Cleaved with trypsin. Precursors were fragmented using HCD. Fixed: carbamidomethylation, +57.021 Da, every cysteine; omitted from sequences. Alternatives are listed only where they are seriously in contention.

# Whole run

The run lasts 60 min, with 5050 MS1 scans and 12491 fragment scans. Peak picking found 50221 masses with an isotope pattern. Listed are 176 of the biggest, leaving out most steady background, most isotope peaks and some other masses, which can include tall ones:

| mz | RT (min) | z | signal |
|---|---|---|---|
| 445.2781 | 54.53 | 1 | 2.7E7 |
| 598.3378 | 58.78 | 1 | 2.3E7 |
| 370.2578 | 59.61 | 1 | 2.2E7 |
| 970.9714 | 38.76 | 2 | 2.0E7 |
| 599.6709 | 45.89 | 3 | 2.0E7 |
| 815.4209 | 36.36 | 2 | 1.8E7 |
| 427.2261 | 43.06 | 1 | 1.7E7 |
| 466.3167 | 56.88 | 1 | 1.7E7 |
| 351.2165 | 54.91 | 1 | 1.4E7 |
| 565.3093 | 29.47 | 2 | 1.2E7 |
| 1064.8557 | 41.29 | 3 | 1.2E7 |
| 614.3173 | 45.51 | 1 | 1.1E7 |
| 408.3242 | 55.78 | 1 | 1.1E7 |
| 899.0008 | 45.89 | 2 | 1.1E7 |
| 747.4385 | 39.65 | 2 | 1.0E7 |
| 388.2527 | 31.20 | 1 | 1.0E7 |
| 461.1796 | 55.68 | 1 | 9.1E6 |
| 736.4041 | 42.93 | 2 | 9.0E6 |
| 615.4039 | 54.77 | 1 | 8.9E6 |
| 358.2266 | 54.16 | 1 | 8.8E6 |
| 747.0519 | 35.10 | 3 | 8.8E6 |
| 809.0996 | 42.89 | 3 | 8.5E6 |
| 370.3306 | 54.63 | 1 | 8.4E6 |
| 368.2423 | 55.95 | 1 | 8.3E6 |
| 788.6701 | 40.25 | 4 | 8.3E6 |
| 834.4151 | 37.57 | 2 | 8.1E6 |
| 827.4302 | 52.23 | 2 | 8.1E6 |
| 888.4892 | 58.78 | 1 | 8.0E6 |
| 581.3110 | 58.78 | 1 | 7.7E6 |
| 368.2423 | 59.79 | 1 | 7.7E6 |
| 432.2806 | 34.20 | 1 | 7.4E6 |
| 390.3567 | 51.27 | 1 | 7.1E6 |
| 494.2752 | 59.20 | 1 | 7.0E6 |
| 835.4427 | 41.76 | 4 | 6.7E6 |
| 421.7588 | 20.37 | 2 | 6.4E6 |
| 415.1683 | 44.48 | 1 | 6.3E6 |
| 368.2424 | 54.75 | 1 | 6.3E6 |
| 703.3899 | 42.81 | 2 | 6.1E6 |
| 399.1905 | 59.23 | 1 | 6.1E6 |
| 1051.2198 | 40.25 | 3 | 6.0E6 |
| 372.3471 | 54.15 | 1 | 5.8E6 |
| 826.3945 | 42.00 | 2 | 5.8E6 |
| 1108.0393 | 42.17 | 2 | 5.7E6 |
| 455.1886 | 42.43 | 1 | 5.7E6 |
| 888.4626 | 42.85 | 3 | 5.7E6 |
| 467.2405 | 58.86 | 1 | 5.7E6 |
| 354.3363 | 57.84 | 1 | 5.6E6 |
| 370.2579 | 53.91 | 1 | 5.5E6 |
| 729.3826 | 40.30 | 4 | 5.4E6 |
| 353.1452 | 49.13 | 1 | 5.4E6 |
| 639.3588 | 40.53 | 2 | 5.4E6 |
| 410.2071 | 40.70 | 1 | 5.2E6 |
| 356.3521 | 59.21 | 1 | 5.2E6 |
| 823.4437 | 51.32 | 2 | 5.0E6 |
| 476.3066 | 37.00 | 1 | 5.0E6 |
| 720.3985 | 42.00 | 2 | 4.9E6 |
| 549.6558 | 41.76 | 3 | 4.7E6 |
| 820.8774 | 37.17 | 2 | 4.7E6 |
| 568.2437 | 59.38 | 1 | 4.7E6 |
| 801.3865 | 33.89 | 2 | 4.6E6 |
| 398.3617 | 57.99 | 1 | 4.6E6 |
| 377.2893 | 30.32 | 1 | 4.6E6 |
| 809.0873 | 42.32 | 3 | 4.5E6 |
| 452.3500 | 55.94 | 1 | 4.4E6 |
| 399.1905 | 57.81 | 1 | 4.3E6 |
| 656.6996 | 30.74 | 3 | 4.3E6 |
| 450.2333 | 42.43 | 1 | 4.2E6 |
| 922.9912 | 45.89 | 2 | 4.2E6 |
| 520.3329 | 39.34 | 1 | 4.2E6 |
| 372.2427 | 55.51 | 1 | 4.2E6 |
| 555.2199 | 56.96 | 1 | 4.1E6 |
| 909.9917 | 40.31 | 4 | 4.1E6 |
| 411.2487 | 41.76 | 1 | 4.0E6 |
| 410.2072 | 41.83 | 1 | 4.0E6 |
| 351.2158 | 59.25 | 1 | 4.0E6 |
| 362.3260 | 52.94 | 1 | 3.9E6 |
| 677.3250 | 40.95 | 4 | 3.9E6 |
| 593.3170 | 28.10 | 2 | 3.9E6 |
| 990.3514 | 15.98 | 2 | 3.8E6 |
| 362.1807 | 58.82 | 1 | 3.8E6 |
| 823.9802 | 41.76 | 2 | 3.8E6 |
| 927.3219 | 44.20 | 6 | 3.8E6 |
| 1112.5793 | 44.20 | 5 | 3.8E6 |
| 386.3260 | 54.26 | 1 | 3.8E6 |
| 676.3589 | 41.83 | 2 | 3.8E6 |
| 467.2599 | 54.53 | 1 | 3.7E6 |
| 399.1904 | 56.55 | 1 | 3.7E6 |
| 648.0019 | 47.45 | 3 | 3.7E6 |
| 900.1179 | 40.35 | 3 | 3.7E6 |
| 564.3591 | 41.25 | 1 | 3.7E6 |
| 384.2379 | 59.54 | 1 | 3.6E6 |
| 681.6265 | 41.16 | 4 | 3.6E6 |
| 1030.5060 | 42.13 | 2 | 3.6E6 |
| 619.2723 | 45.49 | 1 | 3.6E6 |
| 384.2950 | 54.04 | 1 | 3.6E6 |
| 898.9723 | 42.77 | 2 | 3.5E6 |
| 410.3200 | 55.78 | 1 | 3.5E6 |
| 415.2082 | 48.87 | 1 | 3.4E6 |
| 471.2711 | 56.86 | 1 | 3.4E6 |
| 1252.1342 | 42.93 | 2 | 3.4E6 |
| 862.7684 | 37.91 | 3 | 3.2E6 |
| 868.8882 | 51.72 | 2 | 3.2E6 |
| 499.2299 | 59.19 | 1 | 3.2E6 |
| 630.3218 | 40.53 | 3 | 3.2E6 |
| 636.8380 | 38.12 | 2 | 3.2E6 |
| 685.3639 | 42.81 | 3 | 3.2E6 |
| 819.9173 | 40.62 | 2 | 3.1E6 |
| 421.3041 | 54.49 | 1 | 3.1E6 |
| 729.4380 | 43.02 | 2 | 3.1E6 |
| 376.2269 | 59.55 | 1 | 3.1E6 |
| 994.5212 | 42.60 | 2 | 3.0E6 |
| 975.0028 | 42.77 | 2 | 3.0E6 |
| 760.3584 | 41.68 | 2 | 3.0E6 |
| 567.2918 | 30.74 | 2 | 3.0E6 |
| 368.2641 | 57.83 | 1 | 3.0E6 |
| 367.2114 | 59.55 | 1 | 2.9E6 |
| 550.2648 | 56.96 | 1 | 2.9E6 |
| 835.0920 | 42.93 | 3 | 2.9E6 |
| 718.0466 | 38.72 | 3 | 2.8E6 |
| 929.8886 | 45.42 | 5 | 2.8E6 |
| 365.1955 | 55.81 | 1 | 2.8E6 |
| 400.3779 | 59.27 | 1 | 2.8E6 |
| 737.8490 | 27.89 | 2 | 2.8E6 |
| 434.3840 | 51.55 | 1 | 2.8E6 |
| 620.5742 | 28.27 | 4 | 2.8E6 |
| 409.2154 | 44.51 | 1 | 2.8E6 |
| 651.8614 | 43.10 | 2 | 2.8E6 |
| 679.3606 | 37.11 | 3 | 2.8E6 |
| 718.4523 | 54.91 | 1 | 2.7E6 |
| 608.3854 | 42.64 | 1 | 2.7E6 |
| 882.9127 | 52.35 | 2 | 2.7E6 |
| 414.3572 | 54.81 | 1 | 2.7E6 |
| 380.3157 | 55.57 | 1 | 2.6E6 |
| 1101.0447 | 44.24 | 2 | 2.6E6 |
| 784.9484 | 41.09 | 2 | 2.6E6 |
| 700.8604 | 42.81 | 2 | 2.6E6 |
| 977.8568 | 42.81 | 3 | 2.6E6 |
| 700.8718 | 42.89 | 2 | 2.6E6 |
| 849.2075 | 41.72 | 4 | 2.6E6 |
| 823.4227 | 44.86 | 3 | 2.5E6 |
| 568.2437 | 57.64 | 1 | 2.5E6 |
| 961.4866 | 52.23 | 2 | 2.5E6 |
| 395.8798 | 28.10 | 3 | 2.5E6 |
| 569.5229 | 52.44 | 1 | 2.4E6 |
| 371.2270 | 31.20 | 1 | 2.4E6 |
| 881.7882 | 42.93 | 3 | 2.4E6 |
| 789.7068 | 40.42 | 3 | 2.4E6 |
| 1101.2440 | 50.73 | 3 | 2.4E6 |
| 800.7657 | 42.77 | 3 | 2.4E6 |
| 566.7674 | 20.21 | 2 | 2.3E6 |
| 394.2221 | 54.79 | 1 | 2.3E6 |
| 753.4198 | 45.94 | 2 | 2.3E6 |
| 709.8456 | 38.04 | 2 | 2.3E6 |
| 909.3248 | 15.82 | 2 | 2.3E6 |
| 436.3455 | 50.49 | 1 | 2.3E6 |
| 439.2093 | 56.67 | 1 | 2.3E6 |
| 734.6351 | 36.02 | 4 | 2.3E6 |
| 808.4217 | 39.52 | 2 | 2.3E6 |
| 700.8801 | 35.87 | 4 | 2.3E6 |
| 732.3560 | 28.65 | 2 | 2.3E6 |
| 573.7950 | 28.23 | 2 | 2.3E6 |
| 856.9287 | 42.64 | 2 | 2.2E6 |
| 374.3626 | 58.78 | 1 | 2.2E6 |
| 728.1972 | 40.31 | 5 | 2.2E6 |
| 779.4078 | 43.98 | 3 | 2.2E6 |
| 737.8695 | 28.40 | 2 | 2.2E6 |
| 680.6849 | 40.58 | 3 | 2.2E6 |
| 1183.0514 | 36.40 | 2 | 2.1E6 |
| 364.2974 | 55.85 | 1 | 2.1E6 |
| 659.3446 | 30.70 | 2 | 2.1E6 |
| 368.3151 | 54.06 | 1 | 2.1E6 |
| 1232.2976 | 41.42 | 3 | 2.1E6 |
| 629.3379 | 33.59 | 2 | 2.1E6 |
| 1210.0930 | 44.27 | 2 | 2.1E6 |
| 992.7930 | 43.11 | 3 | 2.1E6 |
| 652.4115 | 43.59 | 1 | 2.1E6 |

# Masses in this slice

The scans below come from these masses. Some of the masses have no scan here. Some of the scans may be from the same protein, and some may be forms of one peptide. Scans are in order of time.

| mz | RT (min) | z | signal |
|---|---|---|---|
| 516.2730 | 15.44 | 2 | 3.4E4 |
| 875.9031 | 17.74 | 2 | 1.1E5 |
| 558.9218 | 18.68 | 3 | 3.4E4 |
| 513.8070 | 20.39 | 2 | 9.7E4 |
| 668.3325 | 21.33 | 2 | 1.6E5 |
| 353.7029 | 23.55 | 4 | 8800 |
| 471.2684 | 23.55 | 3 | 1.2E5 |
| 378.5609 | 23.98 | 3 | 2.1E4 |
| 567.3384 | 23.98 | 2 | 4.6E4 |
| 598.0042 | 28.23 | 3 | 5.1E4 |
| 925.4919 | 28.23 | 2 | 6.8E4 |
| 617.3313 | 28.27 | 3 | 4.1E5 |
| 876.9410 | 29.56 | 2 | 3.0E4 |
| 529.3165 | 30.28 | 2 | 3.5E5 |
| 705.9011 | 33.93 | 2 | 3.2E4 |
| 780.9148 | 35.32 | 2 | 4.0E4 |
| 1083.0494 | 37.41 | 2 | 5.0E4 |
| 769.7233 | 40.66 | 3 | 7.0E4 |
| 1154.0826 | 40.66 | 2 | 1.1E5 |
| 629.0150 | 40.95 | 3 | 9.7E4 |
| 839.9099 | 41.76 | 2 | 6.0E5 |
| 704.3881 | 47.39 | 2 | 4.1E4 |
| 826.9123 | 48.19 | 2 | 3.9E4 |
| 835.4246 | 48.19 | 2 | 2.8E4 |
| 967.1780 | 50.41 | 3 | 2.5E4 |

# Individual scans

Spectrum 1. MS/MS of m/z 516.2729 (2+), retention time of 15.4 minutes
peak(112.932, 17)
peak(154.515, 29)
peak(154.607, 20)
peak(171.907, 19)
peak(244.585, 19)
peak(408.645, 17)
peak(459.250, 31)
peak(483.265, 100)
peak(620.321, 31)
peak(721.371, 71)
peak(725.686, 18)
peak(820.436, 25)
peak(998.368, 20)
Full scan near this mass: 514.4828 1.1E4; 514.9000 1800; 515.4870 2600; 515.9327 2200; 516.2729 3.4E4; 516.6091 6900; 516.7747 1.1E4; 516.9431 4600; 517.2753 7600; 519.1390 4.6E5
Fragment ions:
y8²⁺: 459.25
y4: 483.27
y5: 620.32
y6: 721.37
y7: 820.44
Ranking:
1. NPVTHPNPR | 99%

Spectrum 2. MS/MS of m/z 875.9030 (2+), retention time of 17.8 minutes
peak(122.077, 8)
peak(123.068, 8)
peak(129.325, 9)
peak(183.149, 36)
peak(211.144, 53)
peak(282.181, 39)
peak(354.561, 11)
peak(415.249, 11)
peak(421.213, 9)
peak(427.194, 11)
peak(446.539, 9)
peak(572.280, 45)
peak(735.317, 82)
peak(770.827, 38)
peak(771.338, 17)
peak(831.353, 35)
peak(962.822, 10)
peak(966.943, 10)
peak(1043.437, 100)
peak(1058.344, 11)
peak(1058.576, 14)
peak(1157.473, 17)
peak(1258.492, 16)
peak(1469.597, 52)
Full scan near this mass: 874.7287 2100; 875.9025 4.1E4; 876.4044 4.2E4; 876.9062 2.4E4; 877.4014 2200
Fragment ions:
a2: 183.15
b2: 211.14
b3: 282.18
internal PNTN: 427.19
y5: 572.28
y14²⁺: 735.32
y15²⁺: 770.83
y8: 831.35
y10: 1043.44
y11: 1157.47
y14: 1469.60
Ranking:
1. PIAPNTNPDGSDNPEGR | 90%

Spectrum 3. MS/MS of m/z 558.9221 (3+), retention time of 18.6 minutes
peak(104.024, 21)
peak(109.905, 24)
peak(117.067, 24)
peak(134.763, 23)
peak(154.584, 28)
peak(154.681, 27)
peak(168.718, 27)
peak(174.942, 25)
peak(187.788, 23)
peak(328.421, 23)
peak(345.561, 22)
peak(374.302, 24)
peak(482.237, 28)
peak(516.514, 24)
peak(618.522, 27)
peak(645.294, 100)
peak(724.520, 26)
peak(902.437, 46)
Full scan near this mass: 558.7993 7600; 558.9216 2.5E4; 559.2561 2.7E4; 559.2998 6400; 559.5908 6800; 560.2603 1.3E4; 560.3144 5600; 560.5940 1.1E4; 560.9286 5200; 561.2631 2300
Fragment ions:
a2: 117.07
y4: 482.24
y5: 645.29
y8: 902.44
Ranking:
1. SGTNEFHGTVYGSYR | 60%

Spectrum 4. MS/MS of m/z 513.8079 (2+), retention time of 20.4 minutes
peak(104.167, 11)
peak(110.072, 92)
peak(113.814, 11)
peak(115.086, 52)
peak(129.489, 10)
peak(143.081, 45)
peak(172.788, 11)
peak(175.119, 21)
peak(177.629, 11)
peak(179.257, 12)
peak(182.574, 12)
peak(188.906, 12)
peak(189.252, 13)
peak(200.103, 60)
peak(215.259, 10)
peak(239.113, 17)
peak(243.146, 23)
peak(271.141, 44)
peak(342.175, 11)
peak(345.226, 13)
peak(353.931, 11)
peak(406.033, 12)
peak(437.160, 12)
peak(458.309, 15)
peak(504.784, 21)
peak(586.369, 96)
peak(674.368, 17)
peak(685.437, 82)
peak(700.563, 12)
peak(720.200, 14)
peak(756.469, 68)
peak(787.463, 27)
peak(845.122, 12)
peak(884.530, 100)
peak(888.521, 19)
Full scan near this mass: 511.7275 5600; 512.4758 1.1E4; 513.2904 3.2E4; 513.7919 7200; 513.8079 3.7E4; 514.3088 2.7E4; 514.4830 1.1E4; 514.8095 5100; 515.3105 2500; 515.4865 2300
Fragment ions:
a2: 115.09
b2: 143.08
y1: 175.12
b3: 200.10
a4: 243.15
b4: 271.14
b5: 342.18
y3: 345.23
y4: 458.31
y5: 586.37
y6: 685.44
y7: 756.47
y9: 884.53
Ranking:
1. AAGAAVQLVAR | 99%

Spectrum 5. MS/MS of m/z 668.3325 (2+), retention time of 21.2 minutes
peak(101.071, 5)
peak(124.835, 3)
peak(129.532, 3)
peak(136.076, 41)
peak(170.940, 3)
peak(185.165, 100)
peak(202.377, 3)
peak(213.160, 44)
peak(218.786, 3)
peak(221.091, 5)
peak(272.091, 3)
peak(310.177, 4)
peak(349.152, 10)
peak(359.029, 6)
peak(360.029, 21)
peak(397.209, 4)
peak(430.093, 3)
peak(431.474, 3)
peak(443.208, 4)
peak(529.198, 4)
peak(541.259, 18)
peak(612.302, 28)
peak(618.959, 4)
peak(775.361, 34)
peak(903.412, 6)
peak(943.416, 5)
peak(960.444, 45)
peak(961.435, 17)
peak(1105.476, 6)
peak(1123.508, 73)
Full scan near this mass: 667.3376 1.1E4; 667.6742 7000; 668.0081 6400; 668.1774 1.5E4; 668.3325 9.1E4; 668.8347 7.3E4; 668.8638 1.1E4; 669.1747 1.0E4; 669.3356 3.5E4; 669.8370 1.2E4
Fragment ions:
imm. Q: 101.07
imm. Y: 136.08
a2: 185.17
b2: 213.16
internal YG: 221.09
y2: 310.18
internal YGQ: 349.15
y3: 397.21
y8-H2O²⁺: 443.21
y5: 541.26
y6: 612.30
y7: 775.36
y8: 903.41
y9-NH3: 943.42
y9: 960.44
y10: 1123.51
Ranking:
1. VIYGQYAGSSYK | 99%

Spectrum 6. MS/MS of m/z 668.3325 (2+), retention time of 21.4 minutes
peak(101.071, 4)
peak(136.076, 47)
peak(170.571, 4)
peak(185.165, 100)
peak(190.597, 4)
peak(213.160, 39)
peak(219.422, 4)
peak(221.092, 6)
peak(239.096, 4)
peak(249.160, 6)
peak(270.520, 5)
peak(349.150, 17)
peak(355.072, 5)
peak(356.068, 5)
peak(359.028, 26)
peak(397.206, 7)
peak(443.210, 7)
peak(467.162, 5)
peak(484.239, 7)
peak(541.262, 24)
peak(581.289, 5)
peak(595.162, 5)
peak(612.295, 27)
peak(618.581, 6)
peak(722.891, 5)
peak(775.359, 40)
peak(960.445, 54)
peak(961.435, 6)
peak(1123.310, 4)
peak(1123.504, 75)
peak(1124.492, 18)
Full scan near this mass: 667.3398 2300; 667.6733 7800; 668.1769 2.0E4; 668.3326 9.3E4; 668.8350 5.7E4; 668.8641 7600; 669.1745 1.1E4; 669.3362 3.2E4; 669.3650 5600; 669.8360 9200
The same precursor as scan 5 and at about the same time. Recurring here: that scan's b2, y3, y5, y6, y7, y9 and y10.
Fragment ions:
imm. Q: 101.07
imm. Y: 136.08
a2: 185.17
b2: 213.16
internal YG: 221.09
internal YGQ: 349.15
y3: 397.21
y8-H2O²⁺: 443.21
y4: 484.24
y5: 541.26
y6: 612.30
y7: 775.36
y9: 960.45
y10: 1123.50
Ranking:
1. VIYGQYAGSSYK | 99%

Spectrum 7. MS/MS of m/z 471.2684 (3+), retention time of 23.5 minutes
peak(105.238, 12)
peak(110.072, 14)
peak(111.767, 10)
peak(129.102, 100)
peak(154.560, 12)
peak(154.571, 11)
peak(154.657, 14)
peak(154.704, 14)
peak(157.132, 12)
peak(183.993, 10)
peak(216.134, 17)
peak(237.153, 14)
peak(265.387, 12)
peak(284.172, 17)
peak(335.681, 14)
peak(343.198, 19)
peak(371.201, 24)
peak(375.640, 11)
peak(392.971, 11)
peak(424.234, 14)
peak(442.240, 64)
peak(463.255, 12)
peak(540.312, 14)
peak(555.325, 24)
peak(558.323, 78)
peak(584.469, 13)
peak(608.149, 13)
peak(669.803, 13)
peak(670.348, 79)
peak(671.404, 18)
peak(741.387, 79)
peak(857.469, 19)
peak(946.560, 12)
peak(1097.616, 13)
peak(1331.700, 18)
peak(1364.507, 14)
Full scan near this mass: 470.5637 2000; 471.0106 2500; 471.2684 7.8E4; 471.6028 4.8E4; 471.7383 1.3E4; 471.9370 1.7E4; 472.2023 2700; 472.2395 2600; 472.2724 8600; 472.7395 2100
Fragment ions:
imm. H: 110.07
y1-H2O: 129.10
b2: 216.13
y2: 284.17
y6²⁺: 335.68
internal VTAA: 343.20
y3: 371.20
y4-H2O: 424.23
y4: 442.24
y9²⁺: 463.26
b6-H2O: 540.31
y5: 555.33
b6: 558.32
y6: 670.35
b7: 671.40
y7: 741.39
b9: 857.47
Ranking:
1. SKVTAALADLASHK | 99%

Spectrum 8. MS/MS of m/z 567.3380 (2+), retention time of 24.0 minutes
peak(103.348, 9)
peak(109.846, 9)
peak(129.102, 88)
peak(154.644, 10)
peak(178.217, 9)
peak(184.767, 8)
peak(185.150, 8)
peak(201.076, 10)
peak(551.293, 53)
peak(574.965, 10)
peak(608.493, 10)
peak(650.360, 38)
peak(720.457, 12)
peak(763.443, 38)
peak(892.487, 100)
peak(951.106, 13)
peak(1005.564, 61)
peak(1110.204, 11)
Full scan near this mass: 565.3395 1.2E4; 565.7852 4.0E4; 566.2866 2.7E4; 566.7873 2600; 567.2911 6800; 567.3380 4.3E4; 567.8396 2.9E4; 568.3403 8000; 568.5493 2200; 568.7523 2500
Fragment ions:
y5: 551.29
y6: 650.36
y7: 763.44
y8: 892.49
y9: 1005.56
Ranking:
1. KLELVGVGYR | 99%

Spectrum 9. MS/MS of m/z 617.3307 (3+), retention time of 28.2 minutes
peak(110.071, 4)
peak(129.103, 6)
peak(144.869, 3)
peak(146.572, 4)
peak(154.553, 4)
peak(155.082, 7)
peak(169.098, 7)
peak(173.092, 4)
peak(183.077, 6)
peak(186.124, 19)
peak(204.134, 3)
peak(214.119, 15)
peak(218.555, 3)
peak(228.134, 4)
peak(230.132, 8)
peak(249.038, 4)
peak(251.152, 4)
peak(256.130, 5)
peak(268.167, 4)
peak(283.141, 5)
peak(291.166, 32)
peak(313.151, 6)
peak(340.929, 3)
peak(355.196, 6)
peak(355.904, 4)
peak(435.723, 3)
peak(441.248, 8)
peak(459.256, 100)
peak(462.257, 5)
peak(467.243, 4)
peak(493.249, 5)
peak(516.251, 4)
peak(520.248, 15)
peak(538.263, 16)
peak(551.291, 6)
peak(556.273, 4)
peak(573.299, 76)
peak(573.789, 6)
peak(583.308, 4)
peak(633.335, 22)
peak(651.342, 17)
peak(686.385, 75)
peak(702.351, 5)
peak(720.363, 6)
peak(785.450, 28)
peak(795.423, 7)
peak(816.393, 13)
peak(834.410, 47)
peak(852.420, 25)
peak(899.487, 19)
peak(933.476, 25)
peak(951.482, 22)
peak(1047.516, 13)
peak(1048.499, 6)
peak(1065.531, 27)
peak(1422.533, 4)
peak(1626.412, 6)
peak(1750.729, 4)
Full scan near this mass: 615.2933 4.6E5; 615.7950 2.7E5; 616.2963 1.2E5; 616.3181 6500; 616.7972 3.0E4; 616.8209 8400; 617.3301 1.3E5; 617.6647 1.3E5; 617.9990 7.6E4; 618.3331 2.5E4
Fragment ions:
imm. H: 110.07
y1-H2O: 129.10
internal PA: 169.10
a2: 173.09
b2-H2O: 183.08
y2-H2O: 186.12
y2: 204.13
internal NV: 214.12
internal LN: 228.13
y5²⁺: 230.13
internal IH: 251.15
internal PAS: 256.13
internal NPA: 283.14
y3: 291.17
internal PASG: 313.15
y5-H2O: 441.25
y5: 459.26
b9-H2O²⁺: 467.24
b5-H2O: 520.25
b5: 538.26
y6-NH3: 556.27
y6: 573.30
b6-H2O: 633.34
b6: 651.34
y7: 686.39
b7-H2O: 720.36
y8: 785.45
b8-H2O: 834.41
b8: 852.42
y9: 899.49
b9-H2O: 933.48
b9: 951.48
b10-H2O: 1047.52
b10-NH3: 1048.50
b10: 1065.53
Ranking:
1. EASIHISNVNVLNPASGK | 99%

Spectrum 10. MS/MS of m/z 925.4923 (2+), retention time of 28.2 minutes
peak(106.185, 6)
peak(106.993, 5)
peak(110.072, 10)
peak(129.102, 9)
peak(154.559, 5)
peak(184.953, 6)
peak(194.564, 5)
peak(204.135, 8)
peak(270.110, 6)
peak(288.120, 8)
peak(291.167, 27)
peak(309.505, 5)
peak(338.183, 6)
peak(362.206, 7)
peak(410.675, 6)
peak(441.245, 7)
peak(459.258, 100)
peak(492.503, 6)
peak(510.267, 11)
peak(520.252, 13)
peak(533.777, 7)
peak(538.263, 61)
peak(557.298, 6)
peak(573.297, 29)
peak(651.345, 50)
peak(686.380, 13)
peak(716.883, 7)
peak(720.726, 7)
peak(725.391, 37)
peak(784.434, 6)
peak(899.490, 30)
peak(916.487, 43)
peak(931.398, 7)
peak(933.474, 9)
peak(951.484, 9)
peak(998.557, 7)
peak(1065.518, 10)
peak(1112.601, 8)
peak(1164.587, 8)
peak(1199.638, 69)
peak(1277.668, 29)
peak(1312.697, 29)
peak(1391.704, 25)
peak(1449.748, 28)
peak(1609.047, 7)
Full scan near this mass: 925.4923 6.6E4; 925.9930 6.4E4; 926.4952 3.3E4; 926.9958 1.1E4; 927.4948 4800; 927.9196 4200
Same neutral mass as scan 9, at another charge and at about the same time. The peaks in common include scan 9's b9, b10, y2, y3, y5, y6, y7 and y9.
Fragment ions:
imm. H: 110.07
y1-H2O: 129.10
y2: 204.14
b3-H2O: 270.11
b3: 288.12
y3: 291.17
internal SIH: 338.18
y4: 362.21
y5-H2O: 441.25
y5: 459.26
a5: 510.27
b5-H2O: 520.25
b5: 538.26
y6: 573.30
b6: 651.35
y7: 686.38
y14-NH3²⁺: 716.88
y14²⁺: 725.39
y9: 899.49
prec-H2O²⁺: 916.49
b9-H2O: 933.47
b9: 951.48
y10: 998.56
b10: 1065.52
y11: 1112.60
b11: 1164.59
y12: 1199.64
b12: 1277.67
y13: 1312.70
b13: 1391.70
Ranking:
1. EASIHISNVNVLNPASGK | 99%

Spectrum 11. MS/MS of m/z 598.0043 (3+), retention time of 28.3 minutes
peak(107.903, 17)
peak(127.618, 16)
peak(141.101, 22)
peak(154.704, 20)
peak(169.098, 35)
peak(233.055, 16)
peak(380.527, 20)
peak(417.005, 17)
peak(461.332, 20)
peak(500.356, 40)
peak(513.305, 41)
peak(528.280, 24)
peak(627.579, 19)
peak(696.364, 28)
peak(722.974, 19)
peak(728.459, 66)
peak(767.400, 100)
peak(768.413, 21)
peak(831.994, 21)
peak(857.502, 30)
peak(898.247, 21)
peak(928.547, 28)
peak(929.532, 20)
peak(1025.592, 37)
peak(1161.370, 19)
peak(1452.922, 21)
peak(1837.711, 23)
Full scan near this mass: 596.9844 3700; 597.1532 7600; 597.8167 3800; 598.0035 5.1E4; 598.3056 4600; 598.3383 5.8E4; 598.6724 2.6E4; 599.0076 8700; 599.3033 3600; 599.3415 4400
Fragment ions:
internal AP-CO: 141.10
internal AP: 169.10
y4: 500.36
y9²⁺: 513.31
b5: 528.28
b7: 696.36
y6: 728.46
b8: 767.40
y15²⁺: 768.41
y7: 857.50
y8: 928.55
y9: 1025.59
Ranking:
1. KQEAAPAAPAEEVVLLR | 99%

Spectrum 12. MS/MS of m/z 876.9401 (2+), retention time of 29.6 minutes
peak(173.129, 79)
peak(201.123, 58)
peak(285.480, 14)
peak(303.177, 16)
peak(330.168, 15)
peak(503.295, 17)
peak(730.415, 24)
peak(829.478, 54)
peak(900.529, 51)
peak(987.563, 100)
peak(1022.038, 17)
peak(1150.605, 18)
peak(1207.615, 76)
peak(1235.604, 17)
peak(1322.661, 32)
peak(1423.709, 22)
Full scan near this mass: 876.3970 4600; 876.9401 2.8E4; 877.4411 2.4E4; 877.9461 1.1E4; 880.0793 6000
Fragment ions:
a2: 173.13
b2: 201.12
y3: 303.18
b3: 330.17
y5: 503.30
y7: 730.42
y8: 829.48
y9: 900.53
y10: 987.56
y11: 1150.61
y13: 1322.66
y14: 1423.71
Ranking:
1. TVETDGYSAVQVTVGAR | 99%

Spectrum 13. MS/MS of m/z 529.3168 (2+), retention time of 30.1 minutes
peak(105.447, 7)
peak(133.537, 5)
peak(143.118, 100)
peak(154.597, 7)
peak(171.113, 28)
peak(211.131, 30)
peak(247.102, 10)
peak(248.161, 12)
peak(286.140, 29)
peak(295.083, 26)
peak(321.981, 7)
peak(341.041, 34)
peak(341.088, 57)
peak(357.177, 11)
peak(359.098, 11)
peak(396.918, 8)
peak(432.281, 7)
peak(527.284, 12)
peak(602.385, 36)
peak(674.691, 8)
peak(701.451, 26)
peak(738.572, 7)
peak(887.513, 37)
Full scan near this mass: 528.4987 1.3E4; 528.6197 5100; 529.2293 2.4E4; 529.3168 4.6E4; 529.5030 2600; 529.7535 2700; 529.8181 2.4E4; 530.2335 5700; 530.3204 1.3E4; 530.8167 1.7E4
Fragment ions:
a2: 143.12
b2: 171.11
y2: 248.16
b3: 286.14
b4: 357.18
y4: 432.28
y6: 602.39
y7: 701.45
y9: 887.51
Ranking:
1. AVDAVVAAITK | 99%

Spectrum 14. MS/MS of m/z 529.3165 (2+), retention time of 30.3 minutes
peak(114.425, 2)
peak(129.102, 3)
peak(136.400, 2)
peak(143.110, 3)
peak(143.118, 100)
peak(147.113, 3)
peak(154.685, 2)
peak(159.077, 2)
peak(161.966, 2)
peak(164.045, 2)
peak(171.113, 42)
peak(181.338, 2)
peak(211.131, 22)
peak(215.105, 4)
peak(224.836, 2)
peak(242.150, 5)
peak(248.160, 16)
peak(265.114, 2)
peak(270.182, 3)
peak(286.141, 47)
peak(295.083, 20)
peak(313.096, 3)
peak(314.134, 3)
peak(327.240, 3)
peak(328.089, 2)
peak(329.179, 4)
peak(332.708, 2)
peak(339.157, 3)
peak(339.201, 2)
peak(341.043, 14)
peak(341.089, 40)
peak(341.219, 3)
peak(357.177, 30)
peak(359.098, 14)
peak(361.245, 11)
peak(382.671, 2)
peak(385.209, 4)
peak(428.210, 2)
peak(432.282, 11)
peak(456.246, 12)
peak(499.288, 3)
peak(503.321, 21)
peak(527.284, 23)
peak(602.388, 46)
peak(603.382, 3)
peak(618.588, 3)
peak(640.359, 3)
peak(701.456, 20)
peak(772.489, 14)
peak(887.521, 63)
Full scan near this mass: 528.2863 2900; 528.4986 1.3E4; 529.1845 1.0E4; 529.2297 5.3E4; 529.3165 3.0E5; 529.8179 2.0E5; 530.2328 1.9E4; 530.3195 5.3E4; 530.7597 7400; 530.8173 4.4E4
Same precursor as scan 13 and at about the same time. Shared peaks include scan 13's b2, b3, b4, y2, y4, y6, y7 and y9.
Fragment ions:
y1-H2O: 129.10
a2: 143.12
y1: 147.11
b2: 171.11
internal VD: 215.11
internal VAA: 242.15
y2: 248.16
internal AVV: 270.18
b3: 286.14
internal AVVA: 341.22
b4: 357.18
y3: 361.25
internal VDAV: 385.21
y4: 432.28
b5: 456.25
y5: 503.32
y6: 602.39
y7: 701.46
y8: 772.49
y9: 887.52
Ranking:
1. AVDAVVAAITK | 99%

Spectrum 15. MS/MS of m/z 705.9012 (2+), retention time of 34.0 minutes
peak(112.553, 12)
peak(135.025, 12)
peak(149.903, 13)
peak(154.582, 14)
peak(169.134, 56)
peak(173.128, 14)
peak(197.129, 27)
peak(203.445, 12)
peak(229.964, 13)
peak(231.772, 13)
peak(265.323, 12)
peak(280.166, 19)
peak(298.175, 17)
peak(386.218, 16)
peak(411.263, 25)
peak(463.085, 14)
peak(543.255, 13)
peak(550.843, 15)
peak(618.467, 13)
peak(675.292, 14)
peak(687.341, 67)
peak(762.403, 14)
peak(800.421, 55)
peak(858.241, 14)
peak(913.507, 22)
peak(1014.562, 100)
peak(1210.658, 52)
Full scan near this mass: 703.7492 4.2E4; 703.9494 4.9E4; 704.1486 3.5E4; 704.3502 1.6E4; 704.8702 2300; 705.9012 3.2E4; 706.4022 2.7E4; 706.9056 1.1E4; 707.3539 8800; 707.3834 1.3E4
Fragment ions:
internal PV-CO: 169.13
a2: 173.13
internal PV: 197.13
b3-H2O: 280.17
b3: 298.18
y3: 386.22
y6: 687.34
y7: 800.42
y8: 913.51
y9: 1014.56
y11: 1210.66
Ranking:
1. SIPVTLIEATPNR | 99%

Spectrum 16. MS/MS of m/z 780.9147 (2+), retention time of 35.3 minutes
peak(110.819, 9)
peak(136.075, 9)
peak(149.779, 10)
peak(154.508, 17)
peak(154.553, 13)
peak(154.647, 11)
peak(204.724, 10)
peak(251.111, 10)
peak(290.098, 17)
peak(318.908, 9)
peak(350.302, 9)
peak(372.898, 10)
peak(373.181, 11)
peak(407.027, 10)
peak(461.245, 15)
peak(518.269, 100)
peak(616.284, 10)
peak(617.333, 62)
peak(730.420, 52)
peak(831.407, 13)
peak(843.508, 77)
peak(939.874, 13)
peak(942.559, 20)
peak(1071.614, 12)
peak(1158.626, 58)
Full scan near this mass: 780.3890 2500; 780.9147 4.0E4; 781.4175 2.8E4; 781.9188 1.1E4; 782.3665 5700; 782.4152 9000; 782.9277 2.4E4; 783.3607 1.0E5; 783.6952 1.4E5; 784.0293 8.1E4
Fragment ions:
b3: 290.10
y4: 461.25
y5: 518.27
y6: 617.33
y7: 730.42
b8: 831.41
y8: 843.51
y9: 942.56
y10: 1071.61
y11: 1158.63
Ranking:
1. SSDISEVILVGGQTR | 99%

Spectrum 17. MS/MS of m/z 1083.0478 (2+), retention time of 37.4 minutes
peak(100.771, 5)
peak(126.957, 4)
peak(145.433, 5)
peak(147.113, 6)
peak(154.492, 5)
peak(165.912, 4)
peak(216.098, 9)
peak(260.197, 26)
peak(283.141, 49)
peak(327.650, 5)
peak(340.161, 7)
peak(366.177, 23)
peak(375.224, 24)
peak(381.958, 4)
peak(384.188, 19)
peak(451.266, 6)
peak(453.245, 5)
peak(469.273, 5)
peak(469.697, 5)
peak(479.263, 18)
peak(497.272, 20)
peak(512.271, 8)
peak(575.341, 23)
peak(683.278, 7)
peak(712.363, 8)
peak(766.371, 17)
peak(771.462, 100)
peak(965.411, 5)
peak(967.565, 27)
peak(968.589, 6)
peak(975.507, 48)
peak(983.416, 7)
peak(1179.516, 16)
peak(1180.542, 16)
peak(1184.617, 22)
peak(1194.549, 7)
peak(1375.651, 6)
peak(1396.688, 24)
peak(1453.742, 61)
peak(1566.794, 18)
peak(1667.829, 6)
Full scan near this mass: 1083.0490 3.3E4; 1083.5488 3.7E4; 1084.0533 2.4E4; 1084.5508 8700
Fragment ions:
y1: 147.11
b2: 216.10
y2: 260.20
internal QPG: 283.14
y3: 375.22
internal PGQT: 384.19
internal PGQTI: 497.27
internal PVSID: 512.27
y5: 575.34
b7: 712.36
y7: 771.46
y19²⁺: 975.51
y11: 1184.62
y14: 1453.74
Ranking:
1. SQPGQTIGPDGCPVPVSIDLK | 99%

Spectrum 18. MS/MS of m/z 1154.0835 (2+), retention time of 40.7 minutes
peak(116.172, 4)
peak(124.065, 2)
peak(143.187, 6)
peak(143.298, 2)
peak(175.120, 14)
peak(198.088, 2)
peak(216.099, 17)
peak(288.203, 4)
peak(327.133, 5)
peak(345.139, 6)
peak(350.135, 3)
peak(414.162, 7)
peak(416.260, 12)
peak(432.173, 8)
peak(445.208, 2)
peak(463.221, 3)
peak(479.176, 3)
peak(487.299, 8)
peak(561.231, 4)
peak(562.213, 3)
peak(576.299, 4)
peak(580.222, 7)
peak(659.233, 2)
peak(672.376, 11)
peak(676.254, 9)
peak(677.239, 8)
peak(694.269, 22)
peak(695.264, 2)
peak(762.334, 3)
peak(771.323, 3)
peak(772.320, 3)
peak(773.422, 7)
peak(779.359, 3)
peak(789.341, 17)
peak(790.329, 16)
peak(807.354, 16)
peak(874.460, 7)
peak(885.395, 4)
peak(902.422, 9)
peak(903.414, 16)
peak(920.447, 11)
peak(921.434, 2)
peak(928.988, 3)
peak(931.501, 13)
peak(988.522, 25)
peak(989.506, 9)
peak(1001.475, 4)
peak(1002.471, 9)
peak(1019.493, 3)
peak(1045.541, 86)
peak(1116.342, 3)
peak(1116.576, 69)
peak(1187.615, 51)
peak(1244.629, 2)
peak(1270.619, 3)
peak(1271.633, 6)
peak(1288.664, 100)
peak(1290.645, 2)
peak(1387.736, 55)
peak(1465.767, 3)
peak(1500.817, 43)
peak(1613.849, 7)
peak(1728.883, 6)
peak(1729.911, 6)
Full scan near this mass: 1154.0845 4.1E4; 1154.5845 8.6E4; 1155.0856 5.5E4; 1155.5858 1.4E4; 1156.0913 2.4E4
Fragment ions:
y1: 175.12
b2-H2O: 198.09
b2: 216.10
y2: 288.20
b3-H2O: 327.13
b3: 345.14
internal SFD: 350.14
b4-H2O: 414.16
y4: 416.26
b4: 432.17
internal SFDI: 463.22
internal ESFD: 479.18
y5: 487.30
b5-H2O: 561.23
b5-NH3: 562.21
y7: 672.38
b6-H2O: 676.25
b6-NH3: 677.24
b6: 694.27
y8: 773.42
a7: 779.36
b7-H2O: 789.34
b7-NH3: 790.33
b7: 807.35
y9: 874.46
b8-H2O: 902.42
b8-NH3: 903.41
b8: 920.45
y10: 931.50
y11: 988.52
b9-H2O: 1001.48
b9-NH3: 1002.47
b9: 1019.49
y12: 1045.54
y13: 1116.58
y14: 1187.62
b12-H2O: 1244.63
y15-NH3: 1271.63
y15: 1288.66
y16: 1387.74
y17: 1500.82
Ranking:
1. NTESFDILVTAAGGGTTGQAGAIR | 99%

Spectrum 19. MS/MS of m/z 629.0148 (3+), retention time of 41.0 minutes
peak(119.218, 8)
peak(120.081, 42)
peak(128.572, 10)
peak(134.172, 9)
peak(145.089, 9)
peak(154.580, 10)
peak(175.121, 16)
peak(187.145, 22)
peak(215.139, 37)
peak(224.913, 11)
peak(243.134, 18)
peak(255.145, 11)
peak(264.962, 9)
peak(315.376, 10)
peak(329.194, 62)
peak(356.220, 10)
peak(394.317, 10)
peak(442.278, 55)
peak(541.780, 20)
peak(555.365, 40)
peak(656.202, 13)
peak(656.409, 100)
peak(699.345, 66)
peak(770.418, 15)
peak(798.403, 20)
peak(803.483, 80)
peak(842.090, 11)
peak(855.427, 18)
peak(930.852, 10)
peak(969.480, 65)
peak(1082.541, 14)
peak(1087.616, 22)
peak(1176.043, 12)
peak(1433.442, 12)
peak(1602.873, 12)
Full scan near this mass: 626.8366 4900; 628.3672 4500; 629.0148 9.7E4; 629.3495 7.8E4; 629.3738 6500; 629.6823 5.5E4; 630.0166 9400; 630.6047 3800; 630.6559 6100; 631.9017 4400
Fragment ions:
imm. F: 120.08
y1: 175.12
internal TI-CO: 187.15
internal TI: 215.14
y2-NH3: 255.15
y3: 329.19
y4: 442.28
b10²⁺: 541.78
y5: 555.37
y6: 656.41
b6: 699.35
b14-NH3²⁺: 770.42
b7: 798.40
y7: 803.48
b8: 855.43
b9: 969.48
b10: 1082.54
y10: 1087.62
Ranking:
1. LRDNEAVGNLFTILGPR | 99%

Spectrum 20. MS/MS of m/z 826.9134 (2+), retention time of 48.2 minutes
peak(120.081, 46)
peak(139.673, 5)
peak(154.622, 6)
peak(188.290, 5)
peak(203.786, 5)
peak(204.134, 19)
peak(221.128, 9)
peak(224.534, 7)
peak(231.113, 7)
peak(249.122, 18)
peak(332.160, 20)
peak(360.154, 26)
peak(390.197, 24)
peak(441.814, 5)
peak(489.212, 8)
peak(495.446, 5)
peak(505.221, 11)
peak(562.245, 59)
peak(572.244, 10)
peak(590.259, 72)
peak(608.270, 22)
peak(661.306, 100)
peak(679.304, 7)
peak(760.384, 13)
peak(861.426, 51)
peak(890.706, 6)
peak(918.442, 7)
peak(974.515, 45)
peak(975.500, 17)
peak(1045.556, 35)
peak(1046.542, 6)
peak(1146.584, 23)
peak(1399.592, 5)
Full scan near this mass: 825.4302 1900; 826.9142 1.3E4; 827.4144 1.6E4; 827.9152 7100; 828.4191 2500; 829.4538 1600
Fragment ions:
imm. F: 120.08
y2: 204.13
internal FT-CO: 221.13
a2: 231.11
internal FT: 249.12
a3: 332.16
b3: 360.15
y4: 390.20
b4-H2O: 489.21
y5: 505.22
y6: 562.25
b5-H2O: 590.26
b5: 608.27
y7: 661.31
b6: 679.30
y8: 760.38
y9: 861.43
y10: 974.52
y11: 1045.56
y12: 1146.58
Ranking:
1. [-17.0265]-QFTFTALTVVGDGEGK | 99%

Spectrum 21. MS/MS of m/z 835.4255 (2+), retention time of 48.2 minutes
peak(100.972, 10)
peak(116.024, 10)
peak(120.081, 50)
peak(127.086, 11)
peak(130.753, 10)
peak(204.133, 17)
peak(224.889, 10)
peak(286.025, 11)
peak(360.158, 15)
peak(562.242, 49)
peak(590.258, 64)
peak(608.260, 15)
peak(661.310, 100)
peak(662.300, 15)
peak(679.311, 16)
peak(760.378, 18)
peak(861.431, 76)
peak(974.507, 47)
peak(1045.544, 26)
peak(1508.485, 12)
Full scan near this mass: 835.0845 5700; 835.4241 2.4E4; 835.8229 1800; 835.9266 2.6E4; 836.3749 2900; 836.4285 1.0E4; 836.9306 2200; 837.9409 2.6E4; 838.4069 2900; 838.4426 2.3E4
Compared with scan 20, this peptide measures about 17.02 Da heavier. The peaks in common include scan 20's y2, y6, y7, y8, y9, y10 and y11.
Fragment ions:
imm. F: 120.08
y2: 204.13
y6: 562.24
y7: 661.31
y8: 760.38
y9: 861.43
y10: 974.51
y11: 1045.54
Ranking:
1. QFTFTALTVVGDGEGK | 90%

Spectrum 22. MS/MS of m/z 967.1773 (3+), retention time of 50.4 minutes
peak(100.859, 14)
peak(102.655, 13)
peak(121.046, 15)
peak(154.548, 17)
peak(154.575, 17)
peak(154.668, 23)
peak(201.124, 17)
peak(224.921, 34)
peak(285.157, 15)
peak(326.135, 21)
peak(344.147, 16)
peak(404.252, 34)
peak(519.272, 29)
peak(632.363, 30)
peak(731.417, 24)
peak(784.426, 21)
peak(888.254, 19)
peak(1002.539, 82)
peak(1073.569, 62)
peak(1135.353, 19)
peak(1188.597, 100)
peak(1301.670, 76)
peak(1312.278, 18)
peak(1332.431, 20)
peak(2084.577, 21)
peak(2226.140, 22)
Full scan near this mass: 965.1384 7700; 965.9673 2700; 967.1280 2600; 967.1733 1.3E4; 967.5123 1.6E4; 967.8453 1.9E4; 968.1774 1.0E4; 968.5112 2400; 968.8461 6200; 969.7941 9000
Fragment ions:
a2: 201.12
b3-H2O: 326.14
b3: 344.15
y4: 404.25
y5: 519.27
y6: 632.36
y7: 731.42
y17-H2O²⁺: 784.43
y10: 1002.54
y11: 1073.57
y12: 1188.60
y13: 1301.67
Ranking:
1. EVDVTTAVDASLIGGAVIDAGDVVIDGSLK | 90%

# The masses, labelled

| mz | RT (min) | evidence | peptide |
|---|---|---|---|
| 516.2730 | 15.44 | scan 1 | NPVTHPNPR |
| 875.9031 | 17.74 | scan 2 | PIAPNTNPDGSDNPEGR |
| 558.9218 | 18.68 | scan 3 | SGTNEFHGTVYGSYR (uncertain) |
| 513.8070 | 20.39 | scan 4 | AAGAAVQLVAR |
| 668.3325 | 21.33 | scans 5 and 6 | VIYGQYAGSSYK |
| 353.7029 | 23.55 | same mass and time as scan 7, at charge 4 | SKVTAALADLASHK |
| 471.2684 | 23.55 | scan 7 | SKVTAALADLASHK |
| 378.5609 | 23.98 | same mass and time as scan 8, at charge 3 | KLELVGVGYR |
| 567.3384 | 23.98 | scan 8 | KLELVGVGYR |
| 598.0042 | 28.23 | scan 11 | KQEAAPAAPAEEVVLLR |
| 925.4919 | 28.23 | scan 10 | EASIHISNVNVLNPASGK |
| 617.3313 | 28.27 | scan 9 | EASIHISNVNVLNPASGK |
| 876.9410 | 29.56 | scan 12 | TVETDGYSAVQVTVGAR |
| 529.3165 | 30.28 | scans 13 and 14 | AVDAVVAAITK |
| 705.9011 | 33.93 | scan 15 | SIPVTLIEATPNR |
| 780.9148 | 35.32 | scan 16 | SSDISEVILVGGQTR |
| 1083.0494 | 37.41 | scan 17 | SQPGQTIGPDGCPVPVSIDLK |
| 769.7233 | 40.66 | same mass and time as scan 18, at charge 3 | NTESFDILVTAAGGGTTGQAGAIR |
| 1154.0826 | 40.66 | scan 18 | NTESFDILVTAAGGGTTGQAGAIR |
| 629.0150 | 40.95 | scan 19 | LRDNEAVGNLFTILGPR |
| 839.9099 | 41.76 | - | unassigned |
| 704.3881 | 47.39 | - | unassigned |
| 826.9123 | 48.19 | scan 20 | [-17.0265]-QFTFTALTVVGDGEGK |
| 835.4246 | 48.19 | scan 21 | QFTFTALTVVGDGEGK |
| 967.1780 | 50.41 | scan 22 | EVDVTTAVDASLIGGAVIDAGDVVIDGSLK |